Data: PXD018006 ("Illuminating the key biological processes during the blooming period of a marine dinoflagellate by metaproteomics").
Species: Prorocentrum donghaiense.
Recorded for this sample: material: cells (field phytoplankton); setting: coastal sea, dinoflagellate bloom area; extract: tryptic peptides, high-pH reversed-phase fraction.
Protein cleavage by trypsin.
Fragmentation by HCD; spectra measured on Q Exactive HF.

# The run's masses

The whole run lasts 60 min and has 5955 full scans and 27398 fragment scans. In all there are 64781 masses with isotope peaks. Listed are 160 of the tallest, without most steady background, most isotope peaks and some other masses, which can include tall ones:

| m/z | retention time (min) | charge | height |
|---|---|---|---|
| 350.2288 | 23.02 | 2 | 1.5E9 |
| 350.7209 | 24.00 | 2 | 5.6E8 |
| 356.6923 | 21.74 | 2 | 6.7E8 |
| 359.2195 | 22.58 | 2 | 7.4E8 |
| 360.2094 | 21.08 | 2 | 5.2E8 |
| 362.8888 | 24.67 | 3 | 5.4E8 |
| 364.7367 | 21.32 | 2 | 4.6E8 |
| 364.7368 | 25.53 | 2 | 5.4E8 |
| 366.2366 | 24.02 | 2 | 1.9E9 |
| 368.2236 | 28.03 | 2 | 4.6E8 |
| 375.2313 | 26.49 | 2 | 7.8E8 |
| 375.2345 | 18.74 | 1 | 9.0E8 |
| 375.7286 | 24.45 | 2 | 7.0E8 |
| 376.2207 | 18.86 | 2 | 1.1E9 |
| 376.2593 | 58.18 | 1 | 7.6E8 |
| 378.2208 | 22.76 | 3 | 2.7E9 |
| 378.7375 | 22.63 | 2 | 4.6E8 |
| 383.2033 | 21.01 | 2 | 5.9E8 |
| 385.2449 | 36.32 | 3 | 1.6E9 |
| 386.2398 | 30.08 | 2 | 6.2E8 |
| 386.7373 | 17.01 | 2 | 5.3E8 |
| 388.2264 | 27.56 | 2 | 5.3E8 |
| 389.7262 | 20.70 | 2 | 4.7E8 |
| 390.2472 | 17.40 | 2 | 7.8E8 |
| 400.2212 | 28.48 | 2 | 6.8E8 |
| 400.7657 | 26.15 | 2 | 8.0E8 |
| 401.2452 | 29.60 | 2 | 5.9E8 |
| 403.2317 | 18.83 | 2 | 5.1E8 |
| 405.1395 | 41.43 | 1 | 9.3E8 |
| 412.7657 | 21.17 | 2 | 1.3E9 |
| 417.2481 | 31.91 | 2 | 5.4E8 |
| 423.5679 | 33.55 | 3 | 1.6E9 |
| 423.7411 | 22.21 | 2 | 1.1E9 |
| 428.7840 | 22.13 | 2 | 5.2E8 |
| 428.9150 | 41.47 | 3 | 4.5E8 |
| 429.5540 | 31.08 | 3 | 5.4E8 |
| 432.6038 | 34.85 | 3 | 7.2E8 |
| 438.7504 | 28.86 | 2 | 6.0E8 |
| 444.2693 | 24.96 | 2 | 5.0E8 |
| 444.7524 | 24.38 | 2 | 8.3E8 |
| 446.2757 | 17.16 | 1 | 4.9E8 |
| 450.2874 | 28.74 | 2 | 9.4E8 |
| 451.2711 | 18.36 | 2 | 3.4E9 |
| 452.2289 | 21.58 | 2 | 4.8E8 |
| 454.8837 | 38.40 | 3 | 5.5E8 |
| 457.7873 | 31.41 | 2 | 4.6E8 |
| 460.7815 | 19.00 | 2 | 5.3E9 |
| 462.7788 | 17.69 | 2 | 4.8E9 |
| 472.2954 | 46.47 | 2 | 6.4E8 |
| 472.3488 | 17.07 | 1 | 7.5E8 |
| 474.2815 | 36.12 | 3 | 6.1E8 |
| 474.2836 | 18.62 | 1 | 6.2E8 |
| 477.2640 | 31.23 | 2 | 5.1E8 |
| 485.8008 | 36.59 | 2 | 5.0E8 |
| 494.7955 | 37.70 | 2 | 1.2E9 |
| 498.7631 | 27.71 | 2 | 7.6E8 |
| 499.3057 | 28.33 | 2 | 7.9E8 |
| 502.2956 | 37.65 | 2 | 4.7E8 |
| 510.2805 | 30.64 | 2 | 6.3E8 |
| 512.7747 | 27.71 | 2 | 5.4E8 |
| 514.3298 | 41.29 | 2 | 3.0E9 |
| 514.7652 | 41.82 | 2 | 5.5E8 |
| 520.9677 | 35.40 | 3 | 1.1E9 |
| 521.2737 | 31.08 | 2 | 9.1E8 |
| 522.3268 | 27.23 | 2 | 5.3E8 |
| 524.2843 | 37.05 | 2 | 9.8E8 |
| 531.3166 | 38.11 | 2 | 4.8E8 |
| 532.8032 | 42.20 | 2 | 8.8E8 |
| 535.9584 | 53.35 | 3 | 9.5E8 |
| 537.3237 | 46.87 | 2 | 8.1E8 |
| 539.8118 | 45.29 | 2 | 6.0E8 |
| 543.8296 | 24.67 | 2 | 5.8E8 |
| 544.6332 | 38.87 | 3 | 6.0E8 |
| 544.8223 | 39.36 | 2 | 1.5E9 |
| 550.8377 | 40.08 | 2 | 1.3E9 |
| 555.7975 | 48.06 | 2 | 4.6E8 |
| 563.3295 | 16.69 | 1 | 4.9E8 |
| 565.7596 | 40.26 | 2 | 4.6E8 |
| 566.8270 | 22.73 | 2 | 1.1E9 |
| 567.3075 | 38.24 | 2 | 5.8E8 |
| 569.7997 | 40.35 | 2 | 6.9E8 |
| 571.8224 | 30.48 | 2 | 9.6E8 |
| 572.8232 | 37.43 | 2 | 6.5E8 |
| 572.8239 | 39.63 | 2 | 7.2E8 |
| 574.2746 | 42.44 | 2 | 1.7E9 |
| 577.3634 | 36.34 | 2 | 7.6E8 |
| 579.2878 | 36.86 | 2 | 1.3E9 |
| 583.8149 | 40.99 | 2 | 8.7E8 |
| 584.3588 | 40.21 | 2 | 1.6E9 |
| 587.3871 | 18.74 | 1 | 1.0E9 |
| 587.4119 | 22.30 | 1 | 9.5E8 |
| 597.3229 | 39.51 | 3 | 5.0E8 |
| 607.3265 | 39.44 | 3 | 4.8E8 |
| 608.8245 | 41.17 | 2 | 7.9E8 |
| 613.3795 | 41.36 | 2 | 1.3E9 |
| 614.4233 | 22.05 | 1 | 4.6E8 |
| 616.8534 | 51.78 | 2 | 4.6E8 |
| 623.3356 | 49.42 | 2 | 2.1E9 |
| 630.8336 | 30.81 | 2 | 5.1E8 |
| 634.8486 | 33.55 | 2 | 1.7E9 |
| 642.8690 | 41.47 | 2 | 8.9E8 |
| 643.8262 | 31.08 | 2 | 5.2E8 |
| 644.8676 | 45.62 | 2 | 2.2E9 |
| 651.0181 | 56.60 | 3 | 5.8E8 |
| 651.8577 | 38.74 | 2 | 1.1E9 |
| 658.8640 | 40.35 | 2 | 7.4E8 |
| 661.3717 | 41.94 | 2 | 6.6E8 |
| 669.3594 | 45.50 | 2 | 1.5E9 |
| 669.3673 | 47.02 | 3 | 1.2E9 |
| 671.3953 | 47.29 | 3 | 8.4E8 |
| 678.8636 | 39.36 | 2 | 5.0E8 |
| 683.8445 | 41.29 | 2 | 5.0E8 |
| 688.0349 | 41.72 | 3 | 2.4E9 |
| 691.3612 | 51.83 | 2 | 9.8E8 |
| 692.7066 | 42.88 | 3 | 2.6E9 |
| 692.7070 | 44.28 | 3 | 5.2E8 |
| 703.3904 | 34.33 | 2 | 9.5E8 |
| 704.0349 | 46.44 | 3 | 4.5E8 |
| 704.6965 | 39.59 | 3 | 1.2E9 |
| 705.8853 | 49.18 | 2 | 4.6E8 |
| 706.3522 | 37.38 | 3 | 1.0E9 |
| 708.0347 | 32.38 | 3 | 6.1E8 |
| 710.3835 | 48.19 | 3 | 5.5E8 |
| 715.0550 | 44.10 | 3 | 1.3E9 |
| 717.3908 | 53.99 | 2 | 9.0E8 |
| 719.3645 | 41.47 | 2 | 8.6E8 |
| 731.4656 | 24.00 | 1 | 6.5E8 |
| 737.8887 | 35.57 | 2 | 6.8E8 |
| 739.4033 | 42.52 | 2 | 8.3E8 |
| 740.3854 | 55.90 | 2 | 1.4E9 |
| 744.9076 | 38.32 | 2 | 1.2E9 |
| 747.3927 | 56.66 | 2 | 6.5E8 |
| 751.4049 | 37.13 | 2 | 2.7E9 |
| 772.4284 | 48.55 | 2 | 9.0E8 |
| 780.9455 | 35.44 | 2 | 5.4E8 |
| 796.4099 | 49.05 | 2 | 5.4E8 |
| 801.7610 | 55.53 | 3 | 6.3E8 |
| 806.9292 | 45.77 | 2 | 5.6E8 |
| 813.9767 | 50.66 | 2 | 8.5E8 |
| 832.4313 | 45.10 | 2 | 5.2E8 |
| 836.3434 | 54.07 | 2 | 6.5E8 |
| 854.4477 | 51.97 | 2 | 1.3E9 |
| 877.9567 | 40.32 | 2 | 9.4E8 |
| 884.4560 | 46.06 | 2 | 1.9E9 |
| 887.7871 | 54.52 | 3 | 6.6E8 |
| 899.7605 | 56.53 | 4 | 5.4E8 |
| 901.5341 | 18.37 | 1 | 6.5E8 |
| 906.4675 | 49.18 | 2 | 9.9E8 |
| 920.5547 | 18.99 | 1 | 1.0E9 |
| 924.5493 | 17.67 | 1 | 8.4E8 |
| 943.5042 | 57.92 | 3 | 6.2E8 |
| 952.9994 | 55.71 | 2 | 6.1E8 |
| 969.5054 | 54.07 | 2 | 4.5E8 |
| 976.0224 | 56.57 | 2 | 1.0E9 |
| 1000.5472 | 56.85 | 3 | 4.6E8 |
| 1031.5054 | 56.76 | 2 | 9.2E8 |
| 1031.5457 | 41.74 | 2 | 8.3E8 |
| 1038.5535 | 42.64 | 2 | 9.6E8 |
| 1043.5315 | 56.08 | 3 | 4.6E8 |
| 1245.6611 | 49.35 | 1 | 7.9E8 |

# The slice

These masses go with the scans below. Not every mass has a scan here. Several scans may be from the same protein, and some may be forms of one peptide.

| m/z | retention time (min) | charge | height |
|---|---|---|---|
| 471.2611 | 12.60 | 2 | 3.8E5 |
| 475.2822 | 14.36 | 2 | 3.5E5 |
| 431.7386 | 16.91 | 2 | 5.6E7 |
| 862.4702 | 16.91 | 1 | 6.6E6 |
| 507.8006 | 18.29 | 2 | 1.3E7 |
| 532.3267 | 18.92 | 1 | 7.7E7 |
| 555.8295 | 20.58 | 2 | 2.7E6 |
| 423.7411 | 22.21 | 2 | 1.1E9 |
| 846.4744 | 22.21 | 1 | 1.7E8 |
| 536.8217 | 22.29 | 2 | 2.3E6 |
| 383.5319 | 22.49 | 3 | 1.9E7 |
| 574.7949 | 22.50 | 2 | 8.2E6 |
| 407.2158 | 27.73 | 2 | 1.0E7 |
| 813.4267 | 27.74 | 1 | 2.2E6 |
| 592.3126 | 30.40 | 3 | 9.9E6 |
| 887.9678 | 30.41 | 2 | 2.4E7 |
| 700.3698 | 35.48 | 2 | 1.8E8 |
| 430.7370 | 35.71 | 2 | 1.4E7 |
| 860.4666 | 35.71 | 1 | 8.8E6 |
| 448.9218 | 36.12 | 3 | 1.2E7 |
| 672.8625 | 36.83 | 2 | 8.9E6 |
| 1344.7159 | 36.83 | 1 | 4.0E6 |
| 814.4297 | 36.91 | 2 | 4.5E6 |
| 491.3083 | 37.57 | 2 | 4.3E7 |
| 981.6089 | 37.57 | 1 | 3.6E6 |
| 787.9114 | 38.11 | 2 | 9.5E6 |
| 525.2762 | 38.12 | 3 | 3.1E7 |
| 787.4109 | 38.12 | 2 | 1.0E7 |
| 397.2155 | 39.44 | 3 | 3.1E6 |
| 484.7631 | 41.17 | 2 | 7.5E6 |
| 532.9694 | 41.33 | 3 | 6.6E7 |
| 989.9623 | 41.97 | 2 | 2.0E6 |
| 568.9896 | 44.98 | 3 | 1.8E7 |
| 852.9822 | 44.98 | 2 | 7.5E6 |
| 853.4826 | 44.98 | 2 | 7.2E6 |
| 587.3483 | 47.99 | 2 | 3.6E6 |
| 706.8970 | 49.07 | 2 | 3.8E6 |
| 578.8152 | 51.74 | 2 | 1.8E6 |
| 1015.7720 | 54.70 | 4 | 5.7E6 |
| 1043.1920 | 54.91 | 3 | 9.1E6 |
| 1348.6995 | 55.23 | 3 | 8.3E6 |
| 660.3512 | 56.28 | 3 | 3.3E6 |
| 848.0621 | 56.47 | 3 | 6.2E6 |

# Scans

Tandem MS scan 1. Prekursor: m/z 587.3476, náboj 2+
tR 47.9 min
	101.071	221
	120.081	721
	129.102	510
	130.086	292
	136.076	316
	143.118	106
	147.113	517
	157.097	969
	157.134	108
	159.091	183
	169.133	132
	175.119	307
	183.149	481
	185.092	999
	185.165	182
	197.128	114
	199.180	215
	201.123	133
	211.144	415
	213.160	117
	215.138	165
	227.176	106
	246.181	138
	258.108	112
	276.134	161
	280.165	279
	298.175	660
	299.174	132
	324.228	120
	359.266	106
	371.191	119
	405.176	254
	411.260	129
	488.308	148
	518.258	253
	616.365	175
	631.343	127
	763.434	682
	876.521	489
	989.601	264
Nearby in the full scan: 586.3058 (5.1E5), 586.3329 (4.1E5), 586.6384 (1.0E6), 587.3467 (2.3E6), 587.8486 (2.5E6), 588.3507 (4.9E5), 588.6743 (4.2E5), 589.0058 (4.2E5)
Proposed peptides:
* SPLLFQELVK 0.99
What each peak is:
ion	m/z
imm Q	101.071
imm F	120.081
y1-H2O	129.102
y1-NH3	130.086
y1	147.113
a2	157.097
int PL-CO	183.149
b2	185.092
int LV-CO	185.165
int LL-CO	199.180
int PL	211.144
int LV	213.160
int LL	227.176
y2	246.181
int QE	258.108
int FQ	276.134
b3-H2O	280.165
b3	298.175
int PLL	324.228
y3	359.266
int QEL	371.191
int FQE	405.176
b4	411.260
y4	488.308
int LFQE	518.258
y5	616.365
y6	763.434
y7	876.521
y8	989.601

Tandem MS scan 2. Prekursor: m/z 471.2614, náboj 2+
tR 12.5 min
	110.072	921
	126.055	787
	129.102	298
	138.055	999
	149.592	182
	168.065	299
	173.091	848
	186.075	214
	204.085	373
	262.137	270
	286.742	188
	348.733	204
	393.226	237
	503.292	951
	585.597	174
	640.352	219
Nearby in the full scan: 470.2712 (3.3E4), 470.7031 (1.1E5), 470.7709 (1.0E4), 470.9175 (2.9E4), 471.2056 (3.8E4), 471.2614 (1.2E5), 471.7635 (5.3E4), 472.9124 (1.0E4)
Proposed peptides:
* KGTKYTDK via the M+1 peak 0.40
What each peak is:
ion	m/z
y1-H2O	129.102
y2	262.137

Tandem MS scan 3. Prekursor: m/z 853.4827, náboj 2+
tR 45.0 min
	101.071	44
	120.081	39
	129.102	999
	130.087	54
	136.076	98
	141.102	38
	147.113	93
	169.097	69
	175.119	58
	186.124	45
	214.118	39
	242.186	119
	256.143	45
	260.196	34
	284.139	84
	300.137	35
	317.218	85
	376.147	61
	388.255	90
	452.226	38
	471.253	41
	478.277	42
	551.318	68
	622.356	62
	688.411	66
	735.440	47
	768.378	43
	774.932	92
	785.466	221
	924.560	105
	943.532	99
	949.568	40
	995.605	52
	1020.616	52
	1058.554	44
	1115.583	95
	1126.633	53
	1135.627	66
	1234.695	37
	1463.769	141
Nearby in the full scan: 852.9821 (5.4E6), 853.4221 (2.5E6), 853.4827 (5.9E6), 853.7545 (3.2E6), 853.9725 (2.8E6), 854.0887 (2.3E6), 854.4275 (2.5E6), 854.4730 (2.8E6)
Proposed peptides:
* LKGGDVDATLLAYAGLK via the M+1 peak 0.99
What each peak is:
ion	m/z
y1-H2O	129.102
y1-NH3	130.087
imm Y	136.076
y1	147.113
b2	242.186
y2	260.196
y3	317.218
y4	388.255
b5	471.253
y5	551.318
y6	622.356
y7	735.440
y9	949.568
y10	1020.616
y11	1135.627
y12	1234.695
y15	1463.769

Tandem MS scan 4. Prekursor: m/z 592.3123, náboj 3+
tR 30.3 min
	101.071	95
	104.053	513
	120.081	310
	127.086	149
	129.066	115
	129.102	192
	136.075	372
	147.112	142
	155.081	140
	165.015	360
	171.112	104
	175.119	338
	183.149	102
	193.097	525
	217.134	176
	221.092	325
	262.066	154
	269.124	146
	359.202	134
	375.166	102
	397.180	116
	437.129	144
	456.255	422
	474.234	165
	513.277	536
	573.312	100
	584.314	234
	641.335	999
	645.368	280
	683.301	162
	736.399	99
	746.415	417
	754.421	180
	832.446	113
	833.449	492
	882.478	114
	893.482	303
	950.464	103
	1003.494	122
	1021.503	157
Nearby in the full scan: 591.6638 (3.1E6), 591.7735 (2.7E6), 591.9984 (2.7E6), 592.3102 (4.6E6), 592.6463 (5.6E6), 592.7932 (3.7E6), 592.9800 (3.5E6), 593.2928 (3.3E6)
Proposed peptides:
* AGSAGAGPGGPIGAIGAGPPSR 0.99
What each peak is:
ion	m/z
a2	101.071
int GP-CO	127.086
b2	129.066
int GP	155.081
int IG	171.112
y1	175.119
b4-H2O	269.124
y3	359.202
b6-H2O	397.180
y4	456.255
y5	513.277
y6	584.314
y7	641.335
y8	754.421
y10	882.478
b13	950.464
b14-H2O	1003.494
b14	1021.503

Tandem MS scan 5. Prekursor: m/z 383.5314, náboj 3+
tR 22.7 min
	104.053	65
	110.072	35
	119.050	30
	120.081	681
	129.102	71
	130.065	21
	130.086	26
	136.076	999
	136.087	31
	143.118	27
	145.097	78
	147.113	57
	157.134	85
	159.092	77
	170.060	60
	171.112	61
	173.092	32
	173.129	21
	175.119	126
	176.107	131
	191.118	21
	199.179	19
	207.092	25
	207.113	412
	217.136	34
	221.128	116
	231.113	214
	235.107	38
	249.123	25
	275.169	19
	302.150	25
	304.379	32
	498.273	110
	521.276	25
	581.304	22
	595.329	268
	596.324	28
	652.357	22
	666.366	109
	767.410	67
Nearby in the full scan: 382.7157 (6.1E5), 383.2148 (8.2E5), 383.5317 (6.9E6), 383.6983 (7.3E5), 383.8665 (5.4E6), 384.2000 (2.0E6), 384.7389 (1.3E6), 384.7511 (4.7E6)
Proposed peptides:
* AYFTAPSHVR 0.98
What each peak is:
ion	m/z
imm H	110.072
imm F	120.081
imm Y	136.076
int TA-CO	145.097
int TA	173.092
y1	175.119
a2	207.113
int FT-CO	221.128
int FT-H2O	231.113
b2	235.107
int FT	249.123
y4	498.273
y5	595.329
y6	666.366
y7	767.410

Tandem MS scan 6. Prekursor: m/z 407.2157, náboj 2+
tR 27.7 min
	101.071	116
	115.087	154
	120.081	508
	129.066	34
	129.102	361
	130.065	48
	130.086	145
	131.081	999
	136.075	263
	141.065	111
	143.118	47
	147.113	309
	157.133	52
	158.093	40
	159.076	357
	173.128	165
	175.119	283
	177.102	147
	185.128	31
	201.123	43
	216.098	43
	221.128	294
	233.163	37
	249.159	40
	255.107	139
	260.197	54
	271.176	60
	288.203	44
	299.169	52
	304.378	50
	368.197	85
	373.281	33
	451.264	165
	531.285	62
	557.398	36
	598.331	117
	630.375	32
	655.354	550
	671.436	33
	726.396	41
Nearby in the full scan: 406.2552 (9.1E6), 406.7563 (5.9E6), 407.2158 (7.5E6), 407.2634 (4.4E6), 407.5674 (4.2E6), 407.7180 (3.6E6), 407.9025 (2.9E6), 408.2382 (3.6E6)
Proposed peptides:
* SAGFYIR 0.99
What each peak is:
ion	m/z
int AG-CO	101.071
imm F	120.081
int AG	129.066
a2	131.081
imm Y	136.075
b2-H2O	141.065
y1-NH3	158.093
b2	159.076
y1	175.119
b3	216.098
y2-NH3	271.176
y2	288.203
y3	451.264
y4	598.331
y5	655.354
y6	726.396

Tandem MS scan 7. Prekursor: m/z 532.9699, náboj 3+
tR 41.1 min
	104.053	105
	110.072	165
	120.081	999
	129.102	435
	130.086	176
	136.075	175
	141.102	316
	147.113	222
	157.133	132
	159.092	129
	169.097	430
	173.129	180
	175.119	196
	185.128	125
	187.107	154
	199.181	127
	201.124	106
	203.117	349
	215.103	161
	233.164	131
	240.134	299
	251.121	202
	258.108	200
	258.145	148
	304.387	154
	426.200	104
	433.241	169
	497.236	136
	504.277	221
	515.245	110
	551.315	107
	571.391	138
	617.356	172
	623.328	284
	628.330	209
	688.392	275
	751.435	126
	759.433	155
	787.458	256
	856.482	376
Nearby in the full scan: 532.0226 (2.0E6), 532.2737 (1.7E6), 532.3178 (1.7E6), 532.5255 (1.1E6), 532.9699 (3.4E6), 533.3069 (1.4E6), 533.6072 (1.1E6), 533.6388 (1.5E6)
Proposed peptides: no confident match

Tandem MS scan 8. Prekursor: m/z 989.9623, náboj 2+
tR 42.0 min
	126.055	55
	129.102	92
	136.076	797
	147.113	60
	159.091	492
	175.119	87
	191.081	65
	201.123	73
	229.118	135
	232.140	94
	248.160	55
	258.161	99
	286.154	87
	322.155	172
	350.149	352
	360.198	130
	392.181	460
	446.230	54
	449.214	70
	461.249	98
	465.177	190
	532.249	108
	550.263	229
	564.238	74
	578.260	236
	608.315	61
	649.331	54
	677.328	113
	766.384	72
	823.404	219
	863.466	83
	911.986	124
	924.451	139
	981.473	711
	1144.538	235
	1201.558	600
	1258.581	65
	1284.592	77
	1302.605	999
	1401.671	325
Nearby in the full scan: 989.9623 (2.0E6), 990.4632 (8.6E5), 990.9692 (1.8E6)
Proposed peptides:
* LDYWVTGYGTGGTFTGAGR 0.90
What each peak is:
ion	m/z
imm Y	136.076
imm W	159.091
y1	175.119
a2	201.123
b2	229.118
y2	232.140
y3-NH3	286.154
int YW-CO	322.155
int YW	350.149
y4	360.198
b3	392.181
int YWV	449.214
y5	461.249
int DYW	465.177
a4	550.263
b4	578.260
y6	608.315
a5	649.331
b5	677.328
y8	766.384
y9	823.404
y10	924.451
y11	981.473
y12	1144.538
y13	1201.558
y14-H2O	1284.592
y14	1302.605
y15	1401.671

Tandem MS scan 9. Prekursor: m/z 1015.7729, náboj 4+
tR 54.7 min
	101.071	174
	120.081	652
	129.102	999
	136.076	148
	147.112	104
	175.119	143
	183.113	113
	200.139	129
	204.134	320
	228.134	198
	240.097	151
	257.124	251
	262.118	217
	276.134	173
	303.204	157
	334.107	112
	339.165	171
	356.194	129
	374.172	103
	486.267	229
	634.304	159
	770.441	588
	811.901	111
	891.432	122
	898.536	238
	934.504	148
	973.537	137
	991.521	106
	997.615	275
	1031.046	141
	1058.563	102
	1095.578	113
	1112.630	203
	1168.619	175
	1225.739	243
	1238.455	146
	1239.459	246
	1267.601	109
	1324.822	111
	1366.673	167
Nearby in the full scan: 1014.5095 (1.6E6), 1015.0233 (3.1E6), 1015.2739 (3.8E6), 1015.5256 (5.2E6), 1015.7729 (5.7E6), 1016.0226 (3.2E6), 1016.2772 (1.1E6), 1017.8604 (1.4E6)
Proposed peptides:
* LGVKPFEYGM[Oxidation]EVQQVFQDGSTFSAAVLDVKPEQLVGK via the M+3 peak 0.85
What each peak is:
ion	m/z
imm Q	101.071
imm F	120.081
y1-H2O	129.102
imm Y	136.076
y1	147.112
int VQ-CO	200.139
y2	204.134
int VQ	228.134
int QQ	257.124
int FQ	276.134
y3	303.204
int GM[Oxidation]E	334.107
int VQQ	356.194
int PFE	374.172
b11++	634.304
y7	770.441
b14++	811.901
y8	898.536
b8	934.504
y19++	973.537
b9	991.521
y9	997.615
y20++	1031.046
y10	1112.630
y22++	1168.619
b11	1267.601
b12	1366.673

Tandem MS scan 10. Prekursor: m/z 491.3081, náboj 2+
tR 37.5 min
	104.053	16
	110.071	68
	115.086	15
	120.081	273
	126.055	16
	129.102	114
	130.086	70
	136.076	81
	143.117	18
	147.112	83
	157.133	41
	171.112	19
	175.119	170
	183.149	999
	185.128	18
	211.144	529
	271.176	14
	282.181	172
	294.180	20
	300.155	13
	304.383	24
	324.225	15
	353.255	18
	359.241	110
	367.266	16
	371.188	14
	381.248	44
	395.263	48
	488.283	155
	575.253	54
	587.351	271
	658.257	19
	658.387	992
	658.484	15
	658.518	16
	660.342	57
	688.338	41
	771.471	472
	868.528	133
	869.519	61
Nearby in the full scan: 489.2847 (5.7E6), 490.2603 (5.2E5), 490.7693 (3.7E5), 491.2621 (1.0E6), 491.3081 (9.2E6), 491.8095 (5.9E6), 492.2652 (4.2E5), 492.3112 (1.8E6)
Proposed peptides:
* LPIAVEALR 0.99
What each peak is:
ion	m/z
int AV-CO	143.117
int IA-CO	157.133
int AV	171.112
y1	175.119
a2	183.149
int IA	185.128
b2	211.144
y2-NH3	271.176
int PIA	282.181
y5++	294.180
int AVE	300.155
b3	324.225
y3	359.241
int PIAV	381.248
b4	395.263
y4	488.283
y5	587.351
y6	658.387
y7	771.471
y8	868.528

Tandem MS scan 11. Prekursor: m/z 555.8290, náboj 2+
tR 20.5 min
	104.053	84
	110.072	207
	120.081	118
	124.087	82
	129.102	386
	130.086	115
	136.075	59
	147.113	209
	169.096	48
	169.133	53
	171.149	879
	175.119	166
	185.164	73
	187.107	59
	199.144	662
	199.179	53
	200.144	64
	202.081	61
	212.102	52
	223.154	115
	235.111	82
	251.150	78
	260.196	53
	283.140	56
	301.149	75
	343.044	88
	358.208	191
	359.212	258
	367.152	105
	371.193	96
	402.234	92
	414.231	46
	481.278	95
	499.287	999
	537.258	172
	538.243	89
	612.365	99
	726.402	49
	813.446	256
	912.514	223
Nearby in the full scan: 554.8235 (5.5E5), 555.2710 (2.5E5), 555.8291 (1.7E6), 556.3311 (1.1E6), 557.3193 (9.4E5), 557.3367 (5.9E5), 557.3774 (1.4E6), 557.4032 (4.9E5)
Proposed peptides:
* VVVSNIPPSAK 0.99
What each peak is:
ion	m/z
y1-H2O	129.102
y1-NH3	130.086
y1	147.113
int VS-H2O	169.096
a2	171.149
int VS	187.107
b2	199.144
int SN	202.081
int VSN-H2O	283.140
int VSN	301.149
y4	402.234
int VSNI	414.231
b5-H2O	481.278
b5	499.287
b6	612.365
y8	813.446
y9	912.514

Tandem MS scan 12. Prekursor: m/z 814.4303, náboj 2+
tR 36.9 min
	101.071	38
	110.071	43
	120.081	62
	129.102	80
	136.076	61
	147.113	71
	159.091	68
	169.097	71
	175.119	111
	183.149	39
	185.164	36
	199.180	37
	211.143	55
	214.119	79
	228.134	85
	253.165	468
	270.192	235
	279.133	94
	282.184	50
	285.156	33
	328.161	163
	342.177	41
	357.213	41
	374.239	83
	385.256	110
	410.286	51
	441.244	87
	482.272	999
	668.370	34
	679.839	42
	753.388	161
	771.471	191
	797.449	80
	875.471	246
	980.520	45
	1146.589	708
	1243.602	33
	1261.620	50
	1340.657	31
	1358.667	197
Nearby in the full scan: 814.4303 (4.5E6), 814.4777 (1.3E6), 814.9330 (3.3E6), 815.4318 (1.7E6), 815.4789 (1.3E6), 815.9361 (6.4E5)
Proposed peptides:
* LRPN[Deamidated]GVDVQWLSSR 0.90
What each peak is:
ion	m/z
imm Q	101.071
imm W	159.091
y1	175.119
int VQ	228.134
b2-NH3	253.165
b2	270.192
b4	482.272
y12++	679.839
b7	753.388
y7	875.471
b9	980.520
y10	1146.589
y11-H2O	1243.602
y11	1261.620
y12-H2O	1340.657
y12	1358.667

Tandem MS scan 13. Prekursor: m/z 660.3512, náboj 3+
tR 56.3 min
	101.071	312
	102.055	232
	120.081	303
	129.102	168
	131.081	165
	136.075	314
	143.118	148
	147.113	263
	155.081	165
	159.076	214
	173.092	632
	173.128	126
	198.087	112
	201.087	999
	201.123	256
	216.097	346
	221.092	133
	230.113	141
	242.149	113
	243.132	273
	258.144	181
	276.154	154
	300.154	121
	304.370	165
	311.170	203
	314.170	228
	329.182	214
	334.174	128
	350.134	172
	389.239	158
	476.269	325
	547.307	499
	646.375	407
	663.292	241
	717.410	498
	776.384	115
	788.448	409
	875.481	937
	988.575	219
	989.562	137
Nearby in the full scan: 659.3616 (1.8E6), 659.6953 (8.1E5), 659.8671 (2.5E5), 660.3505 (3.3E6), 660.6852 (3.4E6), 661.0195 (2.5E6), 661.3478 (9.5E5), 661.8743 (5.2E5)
Proposed peptides: unidentified

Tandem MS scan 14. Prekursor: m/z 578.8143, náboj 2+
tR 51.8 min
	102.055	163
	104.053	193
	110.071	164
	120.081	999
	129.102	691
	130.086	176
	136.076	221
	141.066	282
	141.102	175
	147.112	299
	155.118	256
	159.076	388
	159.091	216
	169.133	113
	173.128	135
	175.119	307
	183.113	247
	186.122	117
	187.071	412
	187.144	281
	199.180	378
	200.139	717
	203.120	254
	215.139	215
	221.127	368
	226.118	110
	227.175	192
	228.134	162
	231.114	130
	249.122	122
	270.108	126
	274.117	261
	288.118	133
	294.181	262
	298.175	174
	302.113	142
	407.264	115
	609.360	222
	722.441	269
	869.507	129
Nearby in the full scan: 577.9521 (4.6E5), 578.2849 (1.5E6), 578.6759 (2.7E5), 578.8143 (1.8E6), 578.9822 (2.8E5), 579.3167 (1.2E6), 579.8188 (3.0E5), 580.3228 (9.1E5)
Proposed peptides:
* GETFLTTLFK 0.99
What each peak is:
ion	m/z
imm E	102.055
imm F	120.081
y1-H2O	129.102
y1-NH3	130.086
y1	147.112
a2	159.076
b2	187.071
b3-H2O	270.108
b3	288.118
y2	294.181
y3	407.264
y5	609.360
y6	722.441
y7	869.507

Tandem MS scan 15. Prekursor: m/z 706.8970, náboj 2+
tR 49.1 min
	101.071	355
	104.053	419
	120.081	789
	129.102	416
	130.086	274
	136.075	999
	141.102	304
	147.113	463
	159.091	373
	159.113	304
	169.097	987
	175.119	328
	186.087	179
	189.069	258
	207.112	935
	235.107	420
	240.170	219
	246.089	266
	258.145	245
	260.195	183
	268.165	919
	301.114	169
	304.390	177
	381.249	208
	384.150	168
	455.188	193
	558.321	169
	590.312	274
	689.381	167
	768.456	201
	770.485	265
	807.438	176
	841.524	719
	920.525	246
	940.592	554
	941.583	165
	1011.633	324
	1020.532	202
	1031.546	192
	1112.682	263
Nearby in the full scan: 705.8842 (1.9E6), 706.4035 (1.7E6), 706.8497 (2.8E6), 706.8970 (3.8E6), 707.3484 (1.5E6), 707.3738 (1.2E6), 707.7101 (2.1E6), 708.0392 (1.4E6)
Proposed peptides:
* EGQSAVAQALAVLR 0.90
What each peak is:
ion	m/z
imm Q	101.071
y1	175.119
b4-H2O	384.150
b5-H2O	455.188
y7	770.485
y8	841.524
y9	940.592
y10	1011.633

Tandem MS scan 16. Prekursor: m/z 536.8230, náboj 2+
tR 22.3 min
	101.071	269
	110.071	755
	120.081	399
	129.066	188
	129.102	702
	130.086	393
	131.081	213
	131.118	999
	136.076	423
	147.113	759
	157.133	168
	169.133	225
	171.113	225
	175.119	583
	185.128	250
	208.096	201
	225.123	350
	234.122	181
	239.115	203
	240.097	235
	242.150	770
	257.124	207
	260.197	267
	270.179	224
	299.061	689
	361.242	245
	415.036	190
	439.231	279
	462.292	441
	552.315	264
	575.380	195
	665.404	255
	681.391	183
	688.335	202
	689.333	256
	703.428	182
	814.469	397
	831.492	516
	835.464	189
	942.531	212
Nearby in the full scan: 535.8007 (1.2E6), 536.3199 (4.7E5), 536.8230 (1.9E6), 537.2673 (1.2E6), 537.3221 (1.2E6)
Proposed peptides:
* LQQQITTLK 0.99
What each peak is:
ion	m/z
imm Q	101.071
y1-H2O	129.102
y1-NH3	130.086
y1	147.113
b2-NH3	225.123
b2	242.150
y2	260.197
y3	361.242
y4	462.292
y5	575.380
y6	703.428
y7-NH3	814.469
y7	831.492
y8-NH3	942.531

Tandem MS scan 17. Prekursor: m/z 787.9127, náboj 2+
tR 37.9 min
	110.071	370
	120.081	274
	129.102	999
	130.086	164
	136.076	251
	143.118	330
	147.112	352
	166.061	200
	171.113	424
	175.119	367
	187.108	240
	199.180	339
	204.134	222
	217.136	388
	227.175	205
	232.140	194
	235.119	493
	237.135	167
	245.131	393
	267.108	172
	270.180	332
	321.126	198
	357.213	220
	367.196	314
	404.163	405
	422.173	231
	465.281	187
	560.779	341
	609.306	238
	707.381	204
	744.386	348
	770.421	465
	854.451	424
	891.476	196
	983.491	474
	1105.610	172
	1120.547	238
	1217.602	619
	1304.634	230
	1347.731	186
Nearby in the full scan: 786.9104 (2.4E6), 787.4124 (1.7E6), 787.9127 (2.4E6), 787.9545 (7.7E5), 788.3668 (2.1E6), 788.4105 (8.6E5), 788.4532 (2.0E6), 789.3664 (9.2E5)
Proposed peptides:
* GLVSPHEFYQAIGR via the M+1 peak 0.99
What each peak is:
ion	m/z
imm H	110.071
imm F	120.081
imm Y	136.076
a2	143.118
b2	171.113
y1	175.119
int VS	187.108
y2	232.140
int PH	235.119
int HE	267.108
b3	270.180
b4	357.213
y9++	560.779
y10++	609.306
y6	707.381
y7	854.451
y8	983.491
y9	1120.547
y10	1217.602
y11	1304.634

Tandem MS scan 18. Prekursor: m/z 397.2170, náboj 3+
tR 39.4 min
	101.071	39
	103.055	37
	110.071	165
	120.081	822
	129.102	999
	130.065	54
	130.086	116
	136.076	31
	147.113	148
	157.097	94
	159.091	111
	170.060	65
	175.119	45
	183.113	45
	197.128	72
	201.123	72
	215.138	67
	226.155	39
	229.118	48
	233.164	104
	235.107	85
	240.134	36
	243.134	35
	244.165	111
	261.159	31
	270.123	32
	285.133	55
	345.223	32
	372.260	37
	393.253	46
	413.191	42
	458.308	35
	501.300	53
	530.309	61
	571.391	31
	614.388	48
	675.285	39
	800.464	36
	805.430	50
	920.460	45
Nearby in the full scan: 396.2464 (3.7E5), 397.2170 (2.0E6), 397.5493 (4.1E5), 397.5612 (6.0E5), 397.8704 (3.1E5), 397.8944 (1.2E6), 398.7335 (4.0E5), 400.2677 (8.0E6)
Proposed peptides:
* GVLDFQHFVK 0.99
What each peak is:
ion	m/z
imm Q	101.071
imm H	110.071
imm F	120.081
a2	129.102
y1-NH3	130.086
y1	147.113
b2	157.097
y3++	197.128
int LD-CO	201.123
int LD	229.118
int HF	285.133
y3	393.253
int FQH	413.191
y4	530.309
y6	805.430
y7	920.460

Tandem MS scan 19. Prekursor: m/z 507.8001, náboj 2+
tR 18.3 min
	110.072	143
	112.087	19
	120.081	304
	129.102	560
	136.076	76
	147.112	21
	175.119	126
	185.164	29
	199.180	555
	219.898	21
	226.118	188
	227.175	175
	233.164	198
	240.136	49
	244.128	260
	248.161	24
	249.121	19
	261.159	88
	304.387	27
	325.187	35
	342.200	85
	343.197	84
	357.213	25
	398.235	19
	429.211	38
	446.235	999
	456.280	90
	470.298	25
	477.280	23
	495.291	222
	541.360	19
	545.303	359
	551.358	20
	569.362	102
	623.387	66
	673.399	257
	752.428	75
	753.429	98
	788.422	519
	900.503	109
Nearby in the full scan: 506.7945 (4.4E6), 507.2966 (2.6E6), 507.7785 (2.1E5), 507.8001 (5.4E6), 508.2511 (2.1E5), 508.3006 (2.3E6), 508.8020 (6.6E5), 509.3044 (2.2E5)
Proposed peptides:
* LLDKVPSSR 0.99
What each peak is:
ion	m/z
imm R-NH3	112.087
y1	175.119
a2	199.180
b2	227.175
int DK	244.128
b3	342.200
int DKV	343.197
int LDK	357.213
y4-NH3	429.211
y4	446.235
int LDKV	456.280
b4	470.298
y5	545.303
b5-H2O	551.358
b5	569.362
y6	673.399
y7	788.422

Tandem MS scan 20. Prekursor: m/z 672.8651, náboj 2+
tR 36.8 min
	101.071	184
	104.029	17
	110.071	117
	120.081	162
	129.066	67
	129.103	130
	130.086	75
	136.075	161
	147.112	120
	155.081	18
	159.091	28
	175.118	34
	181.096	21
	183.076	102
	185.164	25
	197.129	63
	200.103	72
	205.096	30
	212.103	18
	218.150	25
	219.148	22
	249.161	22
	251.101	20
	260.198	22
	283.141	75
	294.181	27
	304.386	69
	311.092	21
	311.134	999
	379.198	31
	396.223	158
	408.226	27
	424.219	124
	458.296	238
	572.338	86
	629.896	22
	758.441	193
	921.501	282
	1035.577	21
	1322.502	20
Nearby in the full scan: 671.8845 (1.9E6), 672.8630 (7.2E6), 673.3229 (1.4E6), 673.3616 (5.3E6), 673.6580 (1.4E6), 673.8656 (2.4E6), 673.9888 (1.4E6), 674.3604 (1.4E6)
Proposed peptides:
* [Gln->pyro-Glu]-QAQIYSVNPTLK 0.90
What each peak is:
ion	m/z
imm Q	101.071
y1-H2O	129.103
y1-NH3	130.086
imm Y	136.075
y1	147.112
a2	155.081
b2	183.076
int AQ	200.103
int NP	212.103
int YS	251.101
y2	260.198
a3	283.141
b3	311.134
a4	396.223
b4	424.219
y4	458.296
y5	572.338
y7	758.441
y8	921.501

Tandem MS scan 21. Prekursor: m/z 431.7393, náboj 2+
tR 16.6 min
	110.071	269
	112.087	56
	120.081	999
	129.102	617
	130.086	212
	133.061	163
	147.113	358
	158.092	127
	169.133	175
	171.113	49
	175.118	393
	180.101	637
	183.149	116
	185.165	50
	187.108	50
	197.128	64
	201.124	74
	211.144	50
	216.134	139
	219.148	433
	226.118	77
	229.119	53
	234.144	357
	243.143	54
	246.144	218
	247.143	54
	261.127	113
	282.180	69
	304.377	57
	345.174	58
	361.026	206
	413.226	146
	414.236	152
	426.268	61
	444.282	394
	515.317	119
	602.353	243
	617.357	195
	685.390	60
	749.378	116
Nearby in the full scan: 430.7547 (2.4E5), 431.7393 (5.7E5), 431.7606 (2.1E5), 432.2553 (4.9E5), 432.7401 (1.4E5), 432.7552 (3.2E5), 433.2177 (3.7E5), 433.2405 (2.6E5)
Proposed peptides:
* LM[Oxidation]SAPLSK 0.95
What each peak is:
ion	m/z
y1-H2O	129.102
y1-NH3	130.086
y1	147.113
b2-CH4SO	197.128
y2-H2O	216.134
y2	234.144
b2	261.127
int APL	282.180
y4-H2O	426.268
y4	444.282
y5	515.317
y6	602.353
y7-CH4SO	685.390
y7	749.378

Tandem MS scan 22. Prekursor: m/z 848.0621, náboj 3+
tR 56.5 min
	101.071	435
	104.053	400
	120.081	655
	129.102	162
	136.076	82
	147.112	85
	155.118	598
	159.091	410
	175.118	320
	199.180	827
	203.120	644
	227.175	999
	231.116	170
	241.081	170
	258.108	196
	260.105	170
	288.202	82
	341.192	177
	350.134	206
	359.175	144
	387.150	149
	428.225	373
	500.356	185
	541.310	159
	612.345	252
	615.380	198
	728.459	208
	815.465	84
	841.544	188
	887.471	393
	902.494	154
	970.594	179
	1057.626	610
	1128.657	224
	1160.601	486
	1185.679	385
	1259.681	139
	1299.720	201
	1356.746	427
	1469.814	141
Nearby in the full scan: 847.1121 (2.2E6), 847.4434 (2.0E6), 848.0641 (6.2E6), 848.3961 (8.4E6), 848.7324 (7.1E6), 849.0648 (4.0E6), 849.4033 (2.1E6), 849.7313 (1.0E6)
Proposed peptides:
* VMQEEWSFDM[Oxidation]VSAVFQAISHGK 0.90
What each peak is:
ion	m/z
imm Q	101.071
imm M	104.053
imm F	120.081
y1-H2O	129.102
y1	147.112
imm W	159.091
a2	203.120
b2	231.116
y3	341.192
int SFD	350.134
b3	359.175
int QEE	387.150
y4	428.225
y5	541.310
y6	612.345
y8	887.471

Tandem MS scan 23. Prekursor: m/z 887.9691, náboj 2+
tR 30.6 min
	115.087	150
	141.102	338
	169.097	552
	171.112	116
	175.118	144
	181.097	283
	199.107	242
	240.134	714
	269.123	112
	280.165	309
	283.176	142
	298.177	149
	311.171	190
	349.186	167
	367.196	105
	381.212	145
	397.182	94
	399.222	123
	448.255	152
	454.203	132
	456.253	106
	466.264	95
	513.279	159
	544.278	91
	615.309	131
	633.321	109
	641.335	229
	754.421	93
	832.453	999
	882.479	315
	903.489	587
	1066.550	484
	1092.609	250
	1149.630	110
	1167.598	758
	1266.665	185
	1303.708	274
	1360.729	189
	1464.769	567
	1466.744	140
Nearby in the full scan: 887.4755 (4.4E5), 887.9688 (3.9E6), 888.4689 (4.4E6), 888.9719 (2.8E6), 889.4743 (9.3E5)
Same neutral mass as scan 4, in a different charge state and at about the same time. Shared peaks include that scan's y1, y4, y5, y7, y8 and y10.
Proposed peptides:
* AGSAGAGPGGPIGAIGAGPPSR 0.90
What each peak is:
ion	m/z
y1	175.118
b4-H2O	269.123
b6-H2O	397.182
b7-H2O	454.203
y4	456.253
y5	513.279
y7	641.335
y8	754.421
y10	882.479
y12	1092.609
y13	1149.630
y15	1303.708
y16	1360.729

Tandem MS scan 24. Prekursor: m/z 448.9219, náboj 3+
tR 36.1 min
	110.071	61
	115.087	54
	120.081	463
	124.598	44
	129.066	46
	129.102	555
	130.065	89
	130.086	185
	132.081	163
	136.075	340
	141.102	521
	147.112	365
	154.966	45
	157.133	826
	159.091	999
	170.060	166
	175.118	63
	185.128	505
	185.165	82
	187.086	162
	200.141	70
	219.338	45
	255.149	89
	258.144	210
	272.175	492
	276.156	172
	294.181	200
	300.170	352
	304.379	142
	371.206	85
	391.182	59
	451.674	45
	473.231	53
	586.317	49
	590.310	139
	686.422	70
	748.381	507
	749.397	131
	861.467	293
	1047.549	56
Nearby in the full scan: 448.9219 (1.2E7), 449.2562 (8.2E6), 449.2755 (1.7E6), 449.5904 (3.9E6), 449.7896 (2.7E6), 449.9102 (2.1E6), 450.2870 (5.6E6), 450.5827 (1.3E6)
Proposed peptides:
* IALWLSAAKDEK 0.99
What each peak is:
ion	m/z
y1-H2O	129.102
y1-NH3	130.086
y1	147.112
a2	157.133
imm W	159.091
b2	185.128
y3-H2O++	187.086
int AK	200.141
y2-H2O	258.144
int LW-CO	272.175
y2	276.156
int LW	300.170
int ALW	371.206
y3	391.182
y5	590.310
y7	748.381
y8	861.467
y9	1047.549

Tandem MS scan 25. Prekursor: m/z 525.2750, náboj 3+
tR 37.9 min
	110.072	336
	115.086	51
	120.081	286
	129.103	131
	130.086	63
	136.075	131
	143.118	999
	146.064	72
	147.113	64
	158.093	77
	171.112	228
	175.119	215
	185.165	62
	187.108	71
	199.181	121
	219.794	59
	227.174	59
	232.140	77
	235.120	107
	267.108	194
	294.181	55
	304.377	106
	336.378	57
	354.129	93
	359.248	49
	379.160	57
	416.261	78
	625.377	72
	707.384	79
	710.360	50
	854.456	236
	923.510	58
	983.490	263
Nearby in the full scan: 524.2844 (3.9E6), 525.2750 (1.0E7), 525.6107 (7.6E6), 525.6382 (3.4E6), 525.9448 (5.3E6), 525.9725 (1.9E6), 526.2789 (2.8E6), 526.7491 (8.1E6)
Proposed peptides:
* GLVSPHEFYQAIGR 0.99
What each peak is:
ion	m/z
imm H	110.072
imm F	120.081
imm Y	136.075
a2	143.118
y1-NH3	158.093
b2	171.112
y1	175.119
int VS	187.108
y2	232.140
int PH	235.120
int HE	267.108
y4	416.261
y6	707.384
y7	854.456
y8	983.490

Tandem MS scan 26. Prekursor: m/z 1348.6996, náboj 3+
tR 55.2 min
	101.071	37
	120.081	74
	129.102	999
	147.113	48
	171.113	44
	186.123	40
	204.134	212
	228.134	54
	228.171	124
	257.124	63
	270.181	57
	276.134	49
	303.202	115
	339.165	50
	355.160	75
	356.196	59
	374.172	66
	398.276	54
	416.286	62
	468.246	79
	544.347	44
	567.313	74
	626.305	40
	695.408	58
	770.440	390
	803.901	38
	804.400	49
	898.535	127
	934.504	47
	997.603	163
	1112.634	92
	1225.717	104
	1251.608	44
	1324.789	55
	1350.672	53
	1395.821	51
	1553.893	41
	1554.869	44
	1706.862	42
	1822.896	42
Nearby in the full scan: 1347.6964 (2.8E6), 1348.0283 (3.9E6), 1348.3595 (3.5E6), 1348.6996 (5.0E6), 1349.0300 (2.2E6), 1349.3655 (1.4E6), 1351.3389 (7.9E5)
Proposed peptides:
* LGVKPFEYGMEVQQVFQDGSTFSAAVLDVKPEQLVGK via the M+3 peak 0.55
* LGVKPFEYGMEVQQ[Deamidated]VFQDGSTFSAAVLDVKPEQLVGK via the M+2 peak 0.20
* LGVKPFEYGMEVQ[Deamidated]QVFQDGSTFSAAVLDVKPEQLVGK via the M+2 peak 0.15
* LGVKPFEYGMEVQQVFQ[Deamidated]DGSTFSAAVLDVKPEQLVGK via the M+2 peak 0.05
What each peak is, taking the likeliest candidate:
ion	m/z
imm Q	101.071
imm F	120.081
y1-H2O	129.102
y1	147.113
b2	171.113
y2-H2O	186.123
y2	204.134
int VQ	228.134
int VK	228.171
int QQ	257.124
b3	270.181
int FQ	276.134
y3	303.202
int PEQ	355.160
int VQQ	356.196
int PFE	374.172
b4	398.276
y4	416.286
int PEQL	468.246
y5	544.347
int PEQLV	567.313
b11++	626.305
y7	770.440
b14++	803.901
b14++ 13C	804.400
y8	898.535
b8	934.504
y9	997.603
y10	1112.634
y11	1225.717
b11	1251.608
y12	1324.789
b12	1350.672
y13	1395.821
y15	1553.893

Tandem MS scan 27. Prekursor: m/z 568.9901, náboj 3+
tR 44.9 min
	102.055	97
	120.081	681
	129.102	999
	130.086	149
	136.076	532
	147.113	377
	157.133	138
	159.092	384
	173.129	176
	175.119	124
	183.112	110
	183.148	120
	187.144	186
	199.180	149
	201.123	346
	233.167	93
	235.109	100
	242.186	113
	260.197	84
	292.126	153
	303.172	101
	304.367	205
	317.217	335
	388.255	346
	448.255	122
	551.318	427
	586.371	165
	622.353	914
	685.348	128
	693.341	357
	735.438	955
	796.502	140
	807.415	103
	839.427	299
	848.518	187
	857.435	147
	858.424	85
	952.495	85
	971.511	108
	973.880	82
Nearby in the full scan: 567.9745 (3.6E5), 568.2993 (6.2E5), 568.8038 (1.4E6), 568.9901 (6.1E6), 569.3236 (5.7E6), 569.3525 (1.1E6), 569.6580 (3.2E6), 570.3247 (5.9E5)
Proposed peptides:
* LKGGDVDATLLAYAGLK 0.99
What each peak is:
ion	m/z
y1-H2O	129.102
y1-NH3	130.086
imm Y	136.076
y1	147.113
int AY	235.109
b2	242.186
y2	260.197
int YAG	292.126
y6-NH3++	303.172
y3	317.217
y4	388.255
y5	551.318
y6	622.353
b7	685.348
y7	735.438
b9-H2O	839.427
y8	848.518
b9	857.435

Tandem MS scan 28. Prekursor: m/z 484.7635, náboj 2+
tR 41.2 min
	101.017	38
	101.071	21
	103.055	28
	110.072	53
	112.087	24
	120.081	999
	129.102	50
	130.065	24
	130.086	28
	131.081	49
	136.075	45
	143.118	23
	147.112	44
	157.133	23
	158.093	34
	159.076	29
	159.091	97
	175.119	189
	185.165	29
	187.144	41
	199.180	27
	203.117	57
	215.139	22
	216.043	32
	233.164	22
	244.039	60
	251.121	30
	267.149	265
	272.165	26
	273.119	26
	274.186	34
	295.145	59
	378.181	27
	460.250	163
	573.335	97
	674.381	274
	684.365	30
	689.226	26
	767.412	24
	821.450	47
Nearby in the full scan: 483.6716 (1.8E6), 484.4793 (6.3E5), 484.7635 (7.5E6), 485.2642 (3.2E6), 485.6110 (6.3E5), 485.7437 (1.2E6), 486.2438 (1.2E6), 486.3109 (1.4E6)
Proposed peptides:
* FFTLGLDR 0.99
What each peak is:
ion	m/z
imm R-NH3	112.087
imm F	120.081
y1-NH3	158.093
y1	175.119
int TL-CO	187.144
int TL	215.139
a2	267.149
y2-NH3	273.119
b2	295.145
b3-H2O	378.181
y4	460.250
y5	573.335
y6	674.381
y7	821.450

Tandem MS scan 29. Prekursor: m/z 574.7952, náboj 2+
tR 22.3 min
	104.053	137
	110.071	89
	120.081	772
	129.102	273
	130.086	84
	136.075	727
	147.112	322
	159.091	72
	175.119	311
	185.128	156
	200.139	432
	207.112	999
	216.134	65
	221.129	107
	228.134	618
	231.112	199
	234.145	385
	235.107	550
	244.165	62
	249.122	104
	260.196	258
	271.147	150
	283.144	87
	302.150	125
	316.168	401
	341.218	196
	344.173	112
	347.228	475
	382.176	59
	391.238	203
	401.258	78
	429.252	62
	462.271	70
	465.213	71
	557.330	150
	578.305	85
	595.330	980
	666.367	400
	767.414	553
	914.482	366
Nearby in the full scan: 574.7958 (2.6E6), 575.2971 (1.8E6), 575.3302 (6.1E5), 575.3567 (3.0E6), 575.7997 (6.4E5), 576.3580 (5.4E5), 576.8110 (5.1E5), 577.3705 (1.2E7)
The same neutral mass as scan 5, in a different charge state and at about the same time. Shared peaks include that scan's b2, y1, y5, y6 and y7.
Proposed peptides:
* AYFTAPSHVR 0.99
What each peak is:
ion	m/z
imm H	110.071
imm F	120.081
imm Y	136.075
y1	175.119
a2	207.112
int FT-CO	221.129
int FT-H2O	231.112
b2	235.107
int FT	249.122
b3	382.176
b4-H2O	465.213
y5-NH3	578.305
y5	595.330
y6	666.367
y7	767.414
y8	914.482

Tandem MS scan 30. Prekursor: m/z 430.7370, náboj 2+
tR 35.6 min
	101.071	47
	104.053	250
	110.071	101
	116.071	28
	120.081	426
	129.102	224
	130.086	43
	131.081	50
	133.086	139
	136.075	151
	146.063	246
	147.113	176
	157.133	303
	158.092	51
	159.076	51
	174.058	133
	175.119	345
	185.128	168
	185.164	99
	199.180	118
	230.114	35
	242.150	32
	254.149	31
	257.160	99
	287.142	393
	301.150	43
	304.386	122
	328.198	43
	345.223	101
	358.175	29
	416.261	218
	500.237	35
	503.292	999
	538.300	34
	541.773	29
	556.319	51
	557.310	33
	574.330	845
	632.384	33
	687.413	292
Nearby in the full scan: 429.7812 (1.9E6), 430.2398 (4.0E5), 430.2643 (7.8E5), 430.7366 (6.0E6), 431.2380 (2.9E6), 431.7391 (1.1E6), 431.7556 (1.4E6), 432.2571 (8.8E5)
Proposed peptides:
* [Acetyl]-MLASALGR 0.99
What each peak is:
ion	m/z
imm M	104.053
int AS-CO	131.081
a1	146.063
int LA-CO	157.133
y1-NH3	158.092
int AS	159.076
b1	174.058
y1	175.119
int LA	185.128
int ASA	230.114
int ALG	242.150
b2	287.142
y3-NH3	328.198
y3	345.223
b3	358.175
y4	416.261
y5	503.292
y6-H2O	556.319
y6	574.330
y7	687.413

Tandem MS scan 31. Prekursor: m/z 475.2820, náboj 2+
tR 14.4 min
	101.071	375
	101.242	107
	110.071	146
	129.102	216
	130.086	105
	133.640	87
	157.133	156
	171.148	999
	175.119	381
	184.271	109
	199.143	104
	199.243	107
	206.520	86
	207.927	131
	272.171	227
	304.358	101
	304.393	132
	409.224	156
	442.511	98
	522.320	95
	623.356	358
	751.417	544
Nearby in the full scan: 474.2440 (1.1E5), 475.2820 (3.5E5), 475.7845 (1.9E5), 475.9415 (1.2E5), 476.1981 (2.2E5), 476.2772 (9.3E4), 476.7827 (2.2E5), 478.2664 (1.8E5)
Proposed peptides:
* VVQTLHPR 0.99
What each peak is:
ion	m/z
imm Q	101.071
imm H	110.071
a2	171.148
y1	175.119
b2	199.143
y2	272.171
y3	409.224
y4	522.320
y5	623.356
y6	751.417

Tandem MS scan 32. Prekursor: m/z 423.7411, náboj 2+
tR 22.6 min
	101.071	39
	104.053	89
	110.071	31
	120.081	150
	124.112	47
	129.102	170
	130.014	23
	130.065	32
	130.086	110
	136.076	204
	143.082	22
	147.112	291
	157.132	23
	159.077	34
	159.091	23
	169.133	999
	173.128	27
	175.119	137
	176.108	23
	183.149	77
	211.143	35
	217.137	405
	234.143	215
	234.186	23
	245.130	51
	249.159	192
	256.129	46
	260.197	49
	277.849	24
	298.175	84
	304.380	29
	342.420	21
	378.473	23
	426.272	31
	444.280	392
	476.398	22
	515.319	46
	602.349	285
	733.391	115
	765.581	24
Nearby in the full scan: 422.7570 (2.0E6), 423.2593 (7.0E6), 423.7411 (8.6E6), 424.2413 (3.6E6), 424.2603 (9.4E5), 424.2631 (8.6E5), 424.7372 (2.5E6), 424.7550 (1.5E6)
Against scan 21, the neutral mass is about 16.00 Da lighter. The peaks in common include that scan's y1, y2, y4, y5 and y6. Shifted by that mass: that scan's b2 to 245.130, y7 to 733.391.
Proposed peptides:
* LMSAPLSK 0.95
What each peak is:
ion	m/z
imm M	104.053
y1-H2O	129.102
y1-NH3	130.086
y1	147.112
int SA	159.077
int PL-CO	183.149
int PL	211.143
a2	217.137
y2	234.143
b2	245.130
y5-H2O++	249.159
int SAP	256.129
int PLS	298.175
y4-H2O	426.272
y4	444.280
y5	515.319
y6	602.349
y7	733.391

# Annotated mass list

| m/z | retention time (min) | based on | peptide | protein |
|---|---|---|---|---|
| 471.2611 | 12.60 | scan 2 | KGTKYTDK via the M+1 peak (only a guess) | KOW domain-containing protein (A0ABN9X8L5), if the peptide is right |
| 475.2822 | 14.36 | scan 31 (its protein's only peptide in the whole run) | VVQTLHPR | Fe2OG dioxygenase domain-containing protein (A0ABN9USH5) (rests on one peptide) |
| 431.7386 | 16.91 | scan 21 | LM[Oxidation]SAPLSK | KOW domain-containing protein (A0ABN9X8L5) |
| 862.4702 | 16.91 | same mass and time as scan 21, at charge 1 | LM[Oxidation]SAPLSK | KOW domain-containing protein (A0ABN9X8L5) |
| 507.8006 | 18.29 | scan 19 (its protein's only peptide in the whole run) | LLDKVPSSR | Protein kinase domain-containing protein (A0ABN9RVX0) (rests on one peptide) |
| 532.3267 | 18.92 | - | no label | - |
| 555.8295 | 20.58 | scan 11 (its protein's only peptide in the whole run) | VVVSNIPPSAK | RRM domain-containing protein (A0ABN9TH48) (rests on one peptide) |
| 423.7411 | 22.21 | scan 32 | LMSAPLSK | KOW domain-containing protein (A0ABN9X8L5) |
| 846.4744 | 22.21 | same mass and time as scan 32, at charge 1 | LMSAPLSK | KOW domain-containing protein (A0ABN9X8L5) |
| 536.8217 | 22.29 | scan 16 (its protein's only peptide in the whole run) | LQQQITTLK | Cilia- and flagella-associated protein 157 (A0ABN9XXB8) (rests on one peptide) |
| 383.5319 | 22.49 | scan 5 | AYFTAPSHVR | a variant or close relative of KOW domain-containing protein (A0ABN9X8L5) |
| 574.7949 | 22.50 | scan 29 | AYFTAPSHVR | a variant or close relative of KOW domain-containing protein (A0ABN9X8L5) |
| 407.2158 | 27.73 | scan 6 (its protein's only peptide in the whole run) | SAGFYIR | DNA/RNA-binding protein Alba-like domain-containing protein (A0ABN9TIV6) (rests on one peptide) |
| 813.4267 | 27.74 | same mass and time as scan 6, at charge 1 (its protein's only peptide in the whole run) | SAGFYIR | DNA/RNA-binding protein Alba-like domain-containing protein (A0ABN9TIV6) (rests on one peptide) |
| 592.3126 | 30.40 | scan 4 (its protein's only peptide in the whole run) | AGSAGAGPGGPIGAIGAGPPSR | Uncharacterized protein (A0ABN9XZE8) (rests on one peptide) |
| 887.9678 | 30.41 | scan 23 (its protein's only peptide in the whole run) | AGSAGAGPGGPIGAIGAGPPSR | Uncharacterized protein (A0ABN9XZE8) (rests on one peptide) |
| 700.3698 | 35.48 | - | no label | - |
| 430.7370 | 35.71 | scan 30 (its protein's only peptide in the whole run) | [Acetyl]-MLASALGR | Uncharacterized protein (A0ABN9T0L2) (rests on one peptide) |
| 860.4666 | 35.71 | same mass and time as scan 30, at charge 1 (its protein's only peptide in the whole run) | [Acetyl]-MLASALGR | Uncharacterized protein (A0ABN9T0L2) (rests on one peptide) |
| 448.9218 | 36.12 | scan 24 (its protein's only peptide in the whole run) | IALWLSAAKDEK | EIF-4F 25 kDa subunit (A0ABN9RBG2) (rests on one peptide) |
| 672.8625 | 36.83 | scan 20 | [Gln->pyro-Glu]-QAQIYSVNPTLK | hydroxymethylbilane synthase (A0ABN9RB04) |
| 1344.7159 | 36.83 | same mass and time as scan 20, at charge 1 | [Gln->pyro-Glu]-QAQIYSVNPTLK | hydroxymethylbilane synthase (A0ABN9RB04) |
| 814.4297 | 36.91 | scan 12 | LRPN[Deamidated]GVDVQWLSSR | Ribosomal protein L10e/L16 domain-containing protein (A0ABN9SF20) |
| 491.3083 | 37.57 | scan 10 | LPIAVEALR | Ribosomal protein L10e/L16 domain-containing protein (A0ABN9SF20) |
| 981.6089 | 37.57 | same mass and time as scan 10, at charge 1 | LPIAVEALR | Ribosomal protein L10e/L16 domain-containing protein (A0ABN9SF20) |
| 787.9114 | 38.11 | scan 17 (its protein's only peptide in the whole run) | GLVSPHEFYQAIGR via the M+1 peak | Uncharacterized protein (A0ABN9WGU6) (rests on one peptide) |
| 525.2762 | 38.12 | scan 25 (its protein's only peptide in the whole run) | GLVSPHEFYQAIGR | Uncharacterized protein (A0ABN9WGU6) (rests on one peptide) |
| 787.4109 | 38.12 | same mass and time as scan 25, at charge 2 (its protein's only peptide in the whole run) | GLVSPHEFYQAIGR | Uncharacterized protein (A0ABN9WGU6) (rests on one peptide) |
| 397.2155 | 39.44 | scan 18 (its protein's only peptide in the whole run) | GVLDFQHFVK | Calmodulin (A0ABN9YJA7) (rests on one peptide) |
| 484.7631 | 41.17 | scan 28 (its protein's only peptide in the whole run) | FFTLGLDR | Pre-mRNA-splicing factor 38 (A0ABN9UH63) (rests on one peptide) |
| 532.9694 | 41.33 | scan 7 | no label | - |
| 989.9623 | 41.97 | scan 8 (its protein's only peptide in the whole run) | LDYWVTGYGTGGTFTGAGR | Tryptophan synthase beta chain-like PALP domain-containing protein (A0ABN9W677) (rests on one peptide) |
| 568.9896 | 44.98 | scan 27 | LKGGDVDATLLAYAGLK | hydroxymethylbilane synthase (A0ABN9RB04) |
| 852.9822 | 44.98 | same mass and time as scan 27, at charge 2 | LKGGDVDATLLAYAGLK | hydroxymethylbilane synthase (A0ABN9RB04) |
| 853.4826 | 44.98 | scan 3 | LKGGDVDATLLAYAGLK via the M+1 peak | hydroxymethylbilane synthase (A0ABN9RB04) |
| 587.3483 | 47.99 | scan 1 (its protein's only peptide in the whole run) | SPLLFQELVK | Carrier domain-containing protein (A0ABN9XZ40) (rests on one peptide) |
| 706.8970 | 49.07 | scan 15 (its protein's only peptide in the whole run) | EGQSAVAQALAVLR | Endonuclease/exonuclease/phosphatase domain-containing protein (A0ABN9UCY7) (rests on one peptide) |
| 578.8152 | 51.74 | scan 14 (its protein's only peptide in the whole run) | GETFLTTLFK | Peptidase A1 domain-containing protein (A0ABN9TY35) (rests on one peptide) |
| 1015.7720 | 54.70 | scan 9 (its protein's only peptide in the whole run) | LGVKPFEYGM[Oxidation]EVQQVFQDGSTFSAAVLDVKPEQLVGK via the M+3 peak | Large ribosomal subunit protein uL10-like insertion domain-containing protein (A0ABN9R534) (rests on one peptide) |
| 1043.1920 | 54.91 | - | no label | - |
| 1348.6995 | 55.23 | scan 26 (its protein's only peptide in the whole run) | LGVKPFEYGMEVQQVFQDGSTFSAAVLDVKPEQLVGK via the M+3 peak (uncertain) | Large ribosomal subunit protein uL10-like insertion domain-containing protein (A0ABN9R534) (rests on one peptide) |
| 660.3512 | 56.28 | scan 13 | no label | - |
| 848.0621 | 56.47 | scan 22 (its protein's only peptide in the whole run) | VMQEEWSFDM[Oxidation]VSAVFQAISHGK | EF-hand domain-containing protein (A0ABN9X6N3) (rests on one peptide) |

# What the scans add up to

- Scans 3, 20 and 27: 2 peptides of hydroxymethylbilane synthase (PCOR1329_LOCUS19190, A0ABN9RB04, Prorocentrum cordatum). These scans cover residues 266-277 and 292-308 of its 2833 residues.
- Scans 5, 21, 29 and 32: 2 peptides of KOW domain-containing protein (PCOR1329_LOCUS73582, A0ABN9X8L5, Prorocentrum cordatum) or of its close relatives. Scan 2 may belong here too.
- Scans 10 and 12: 2 peptides of Ribosomal protein L10e/L16 domain-containing protein (PCOR1329_LOCUS29007, A0ABN9SF20, Prorocentrum cordatum). These scans cover residues 185-193 and 230-243 of its 253 residues.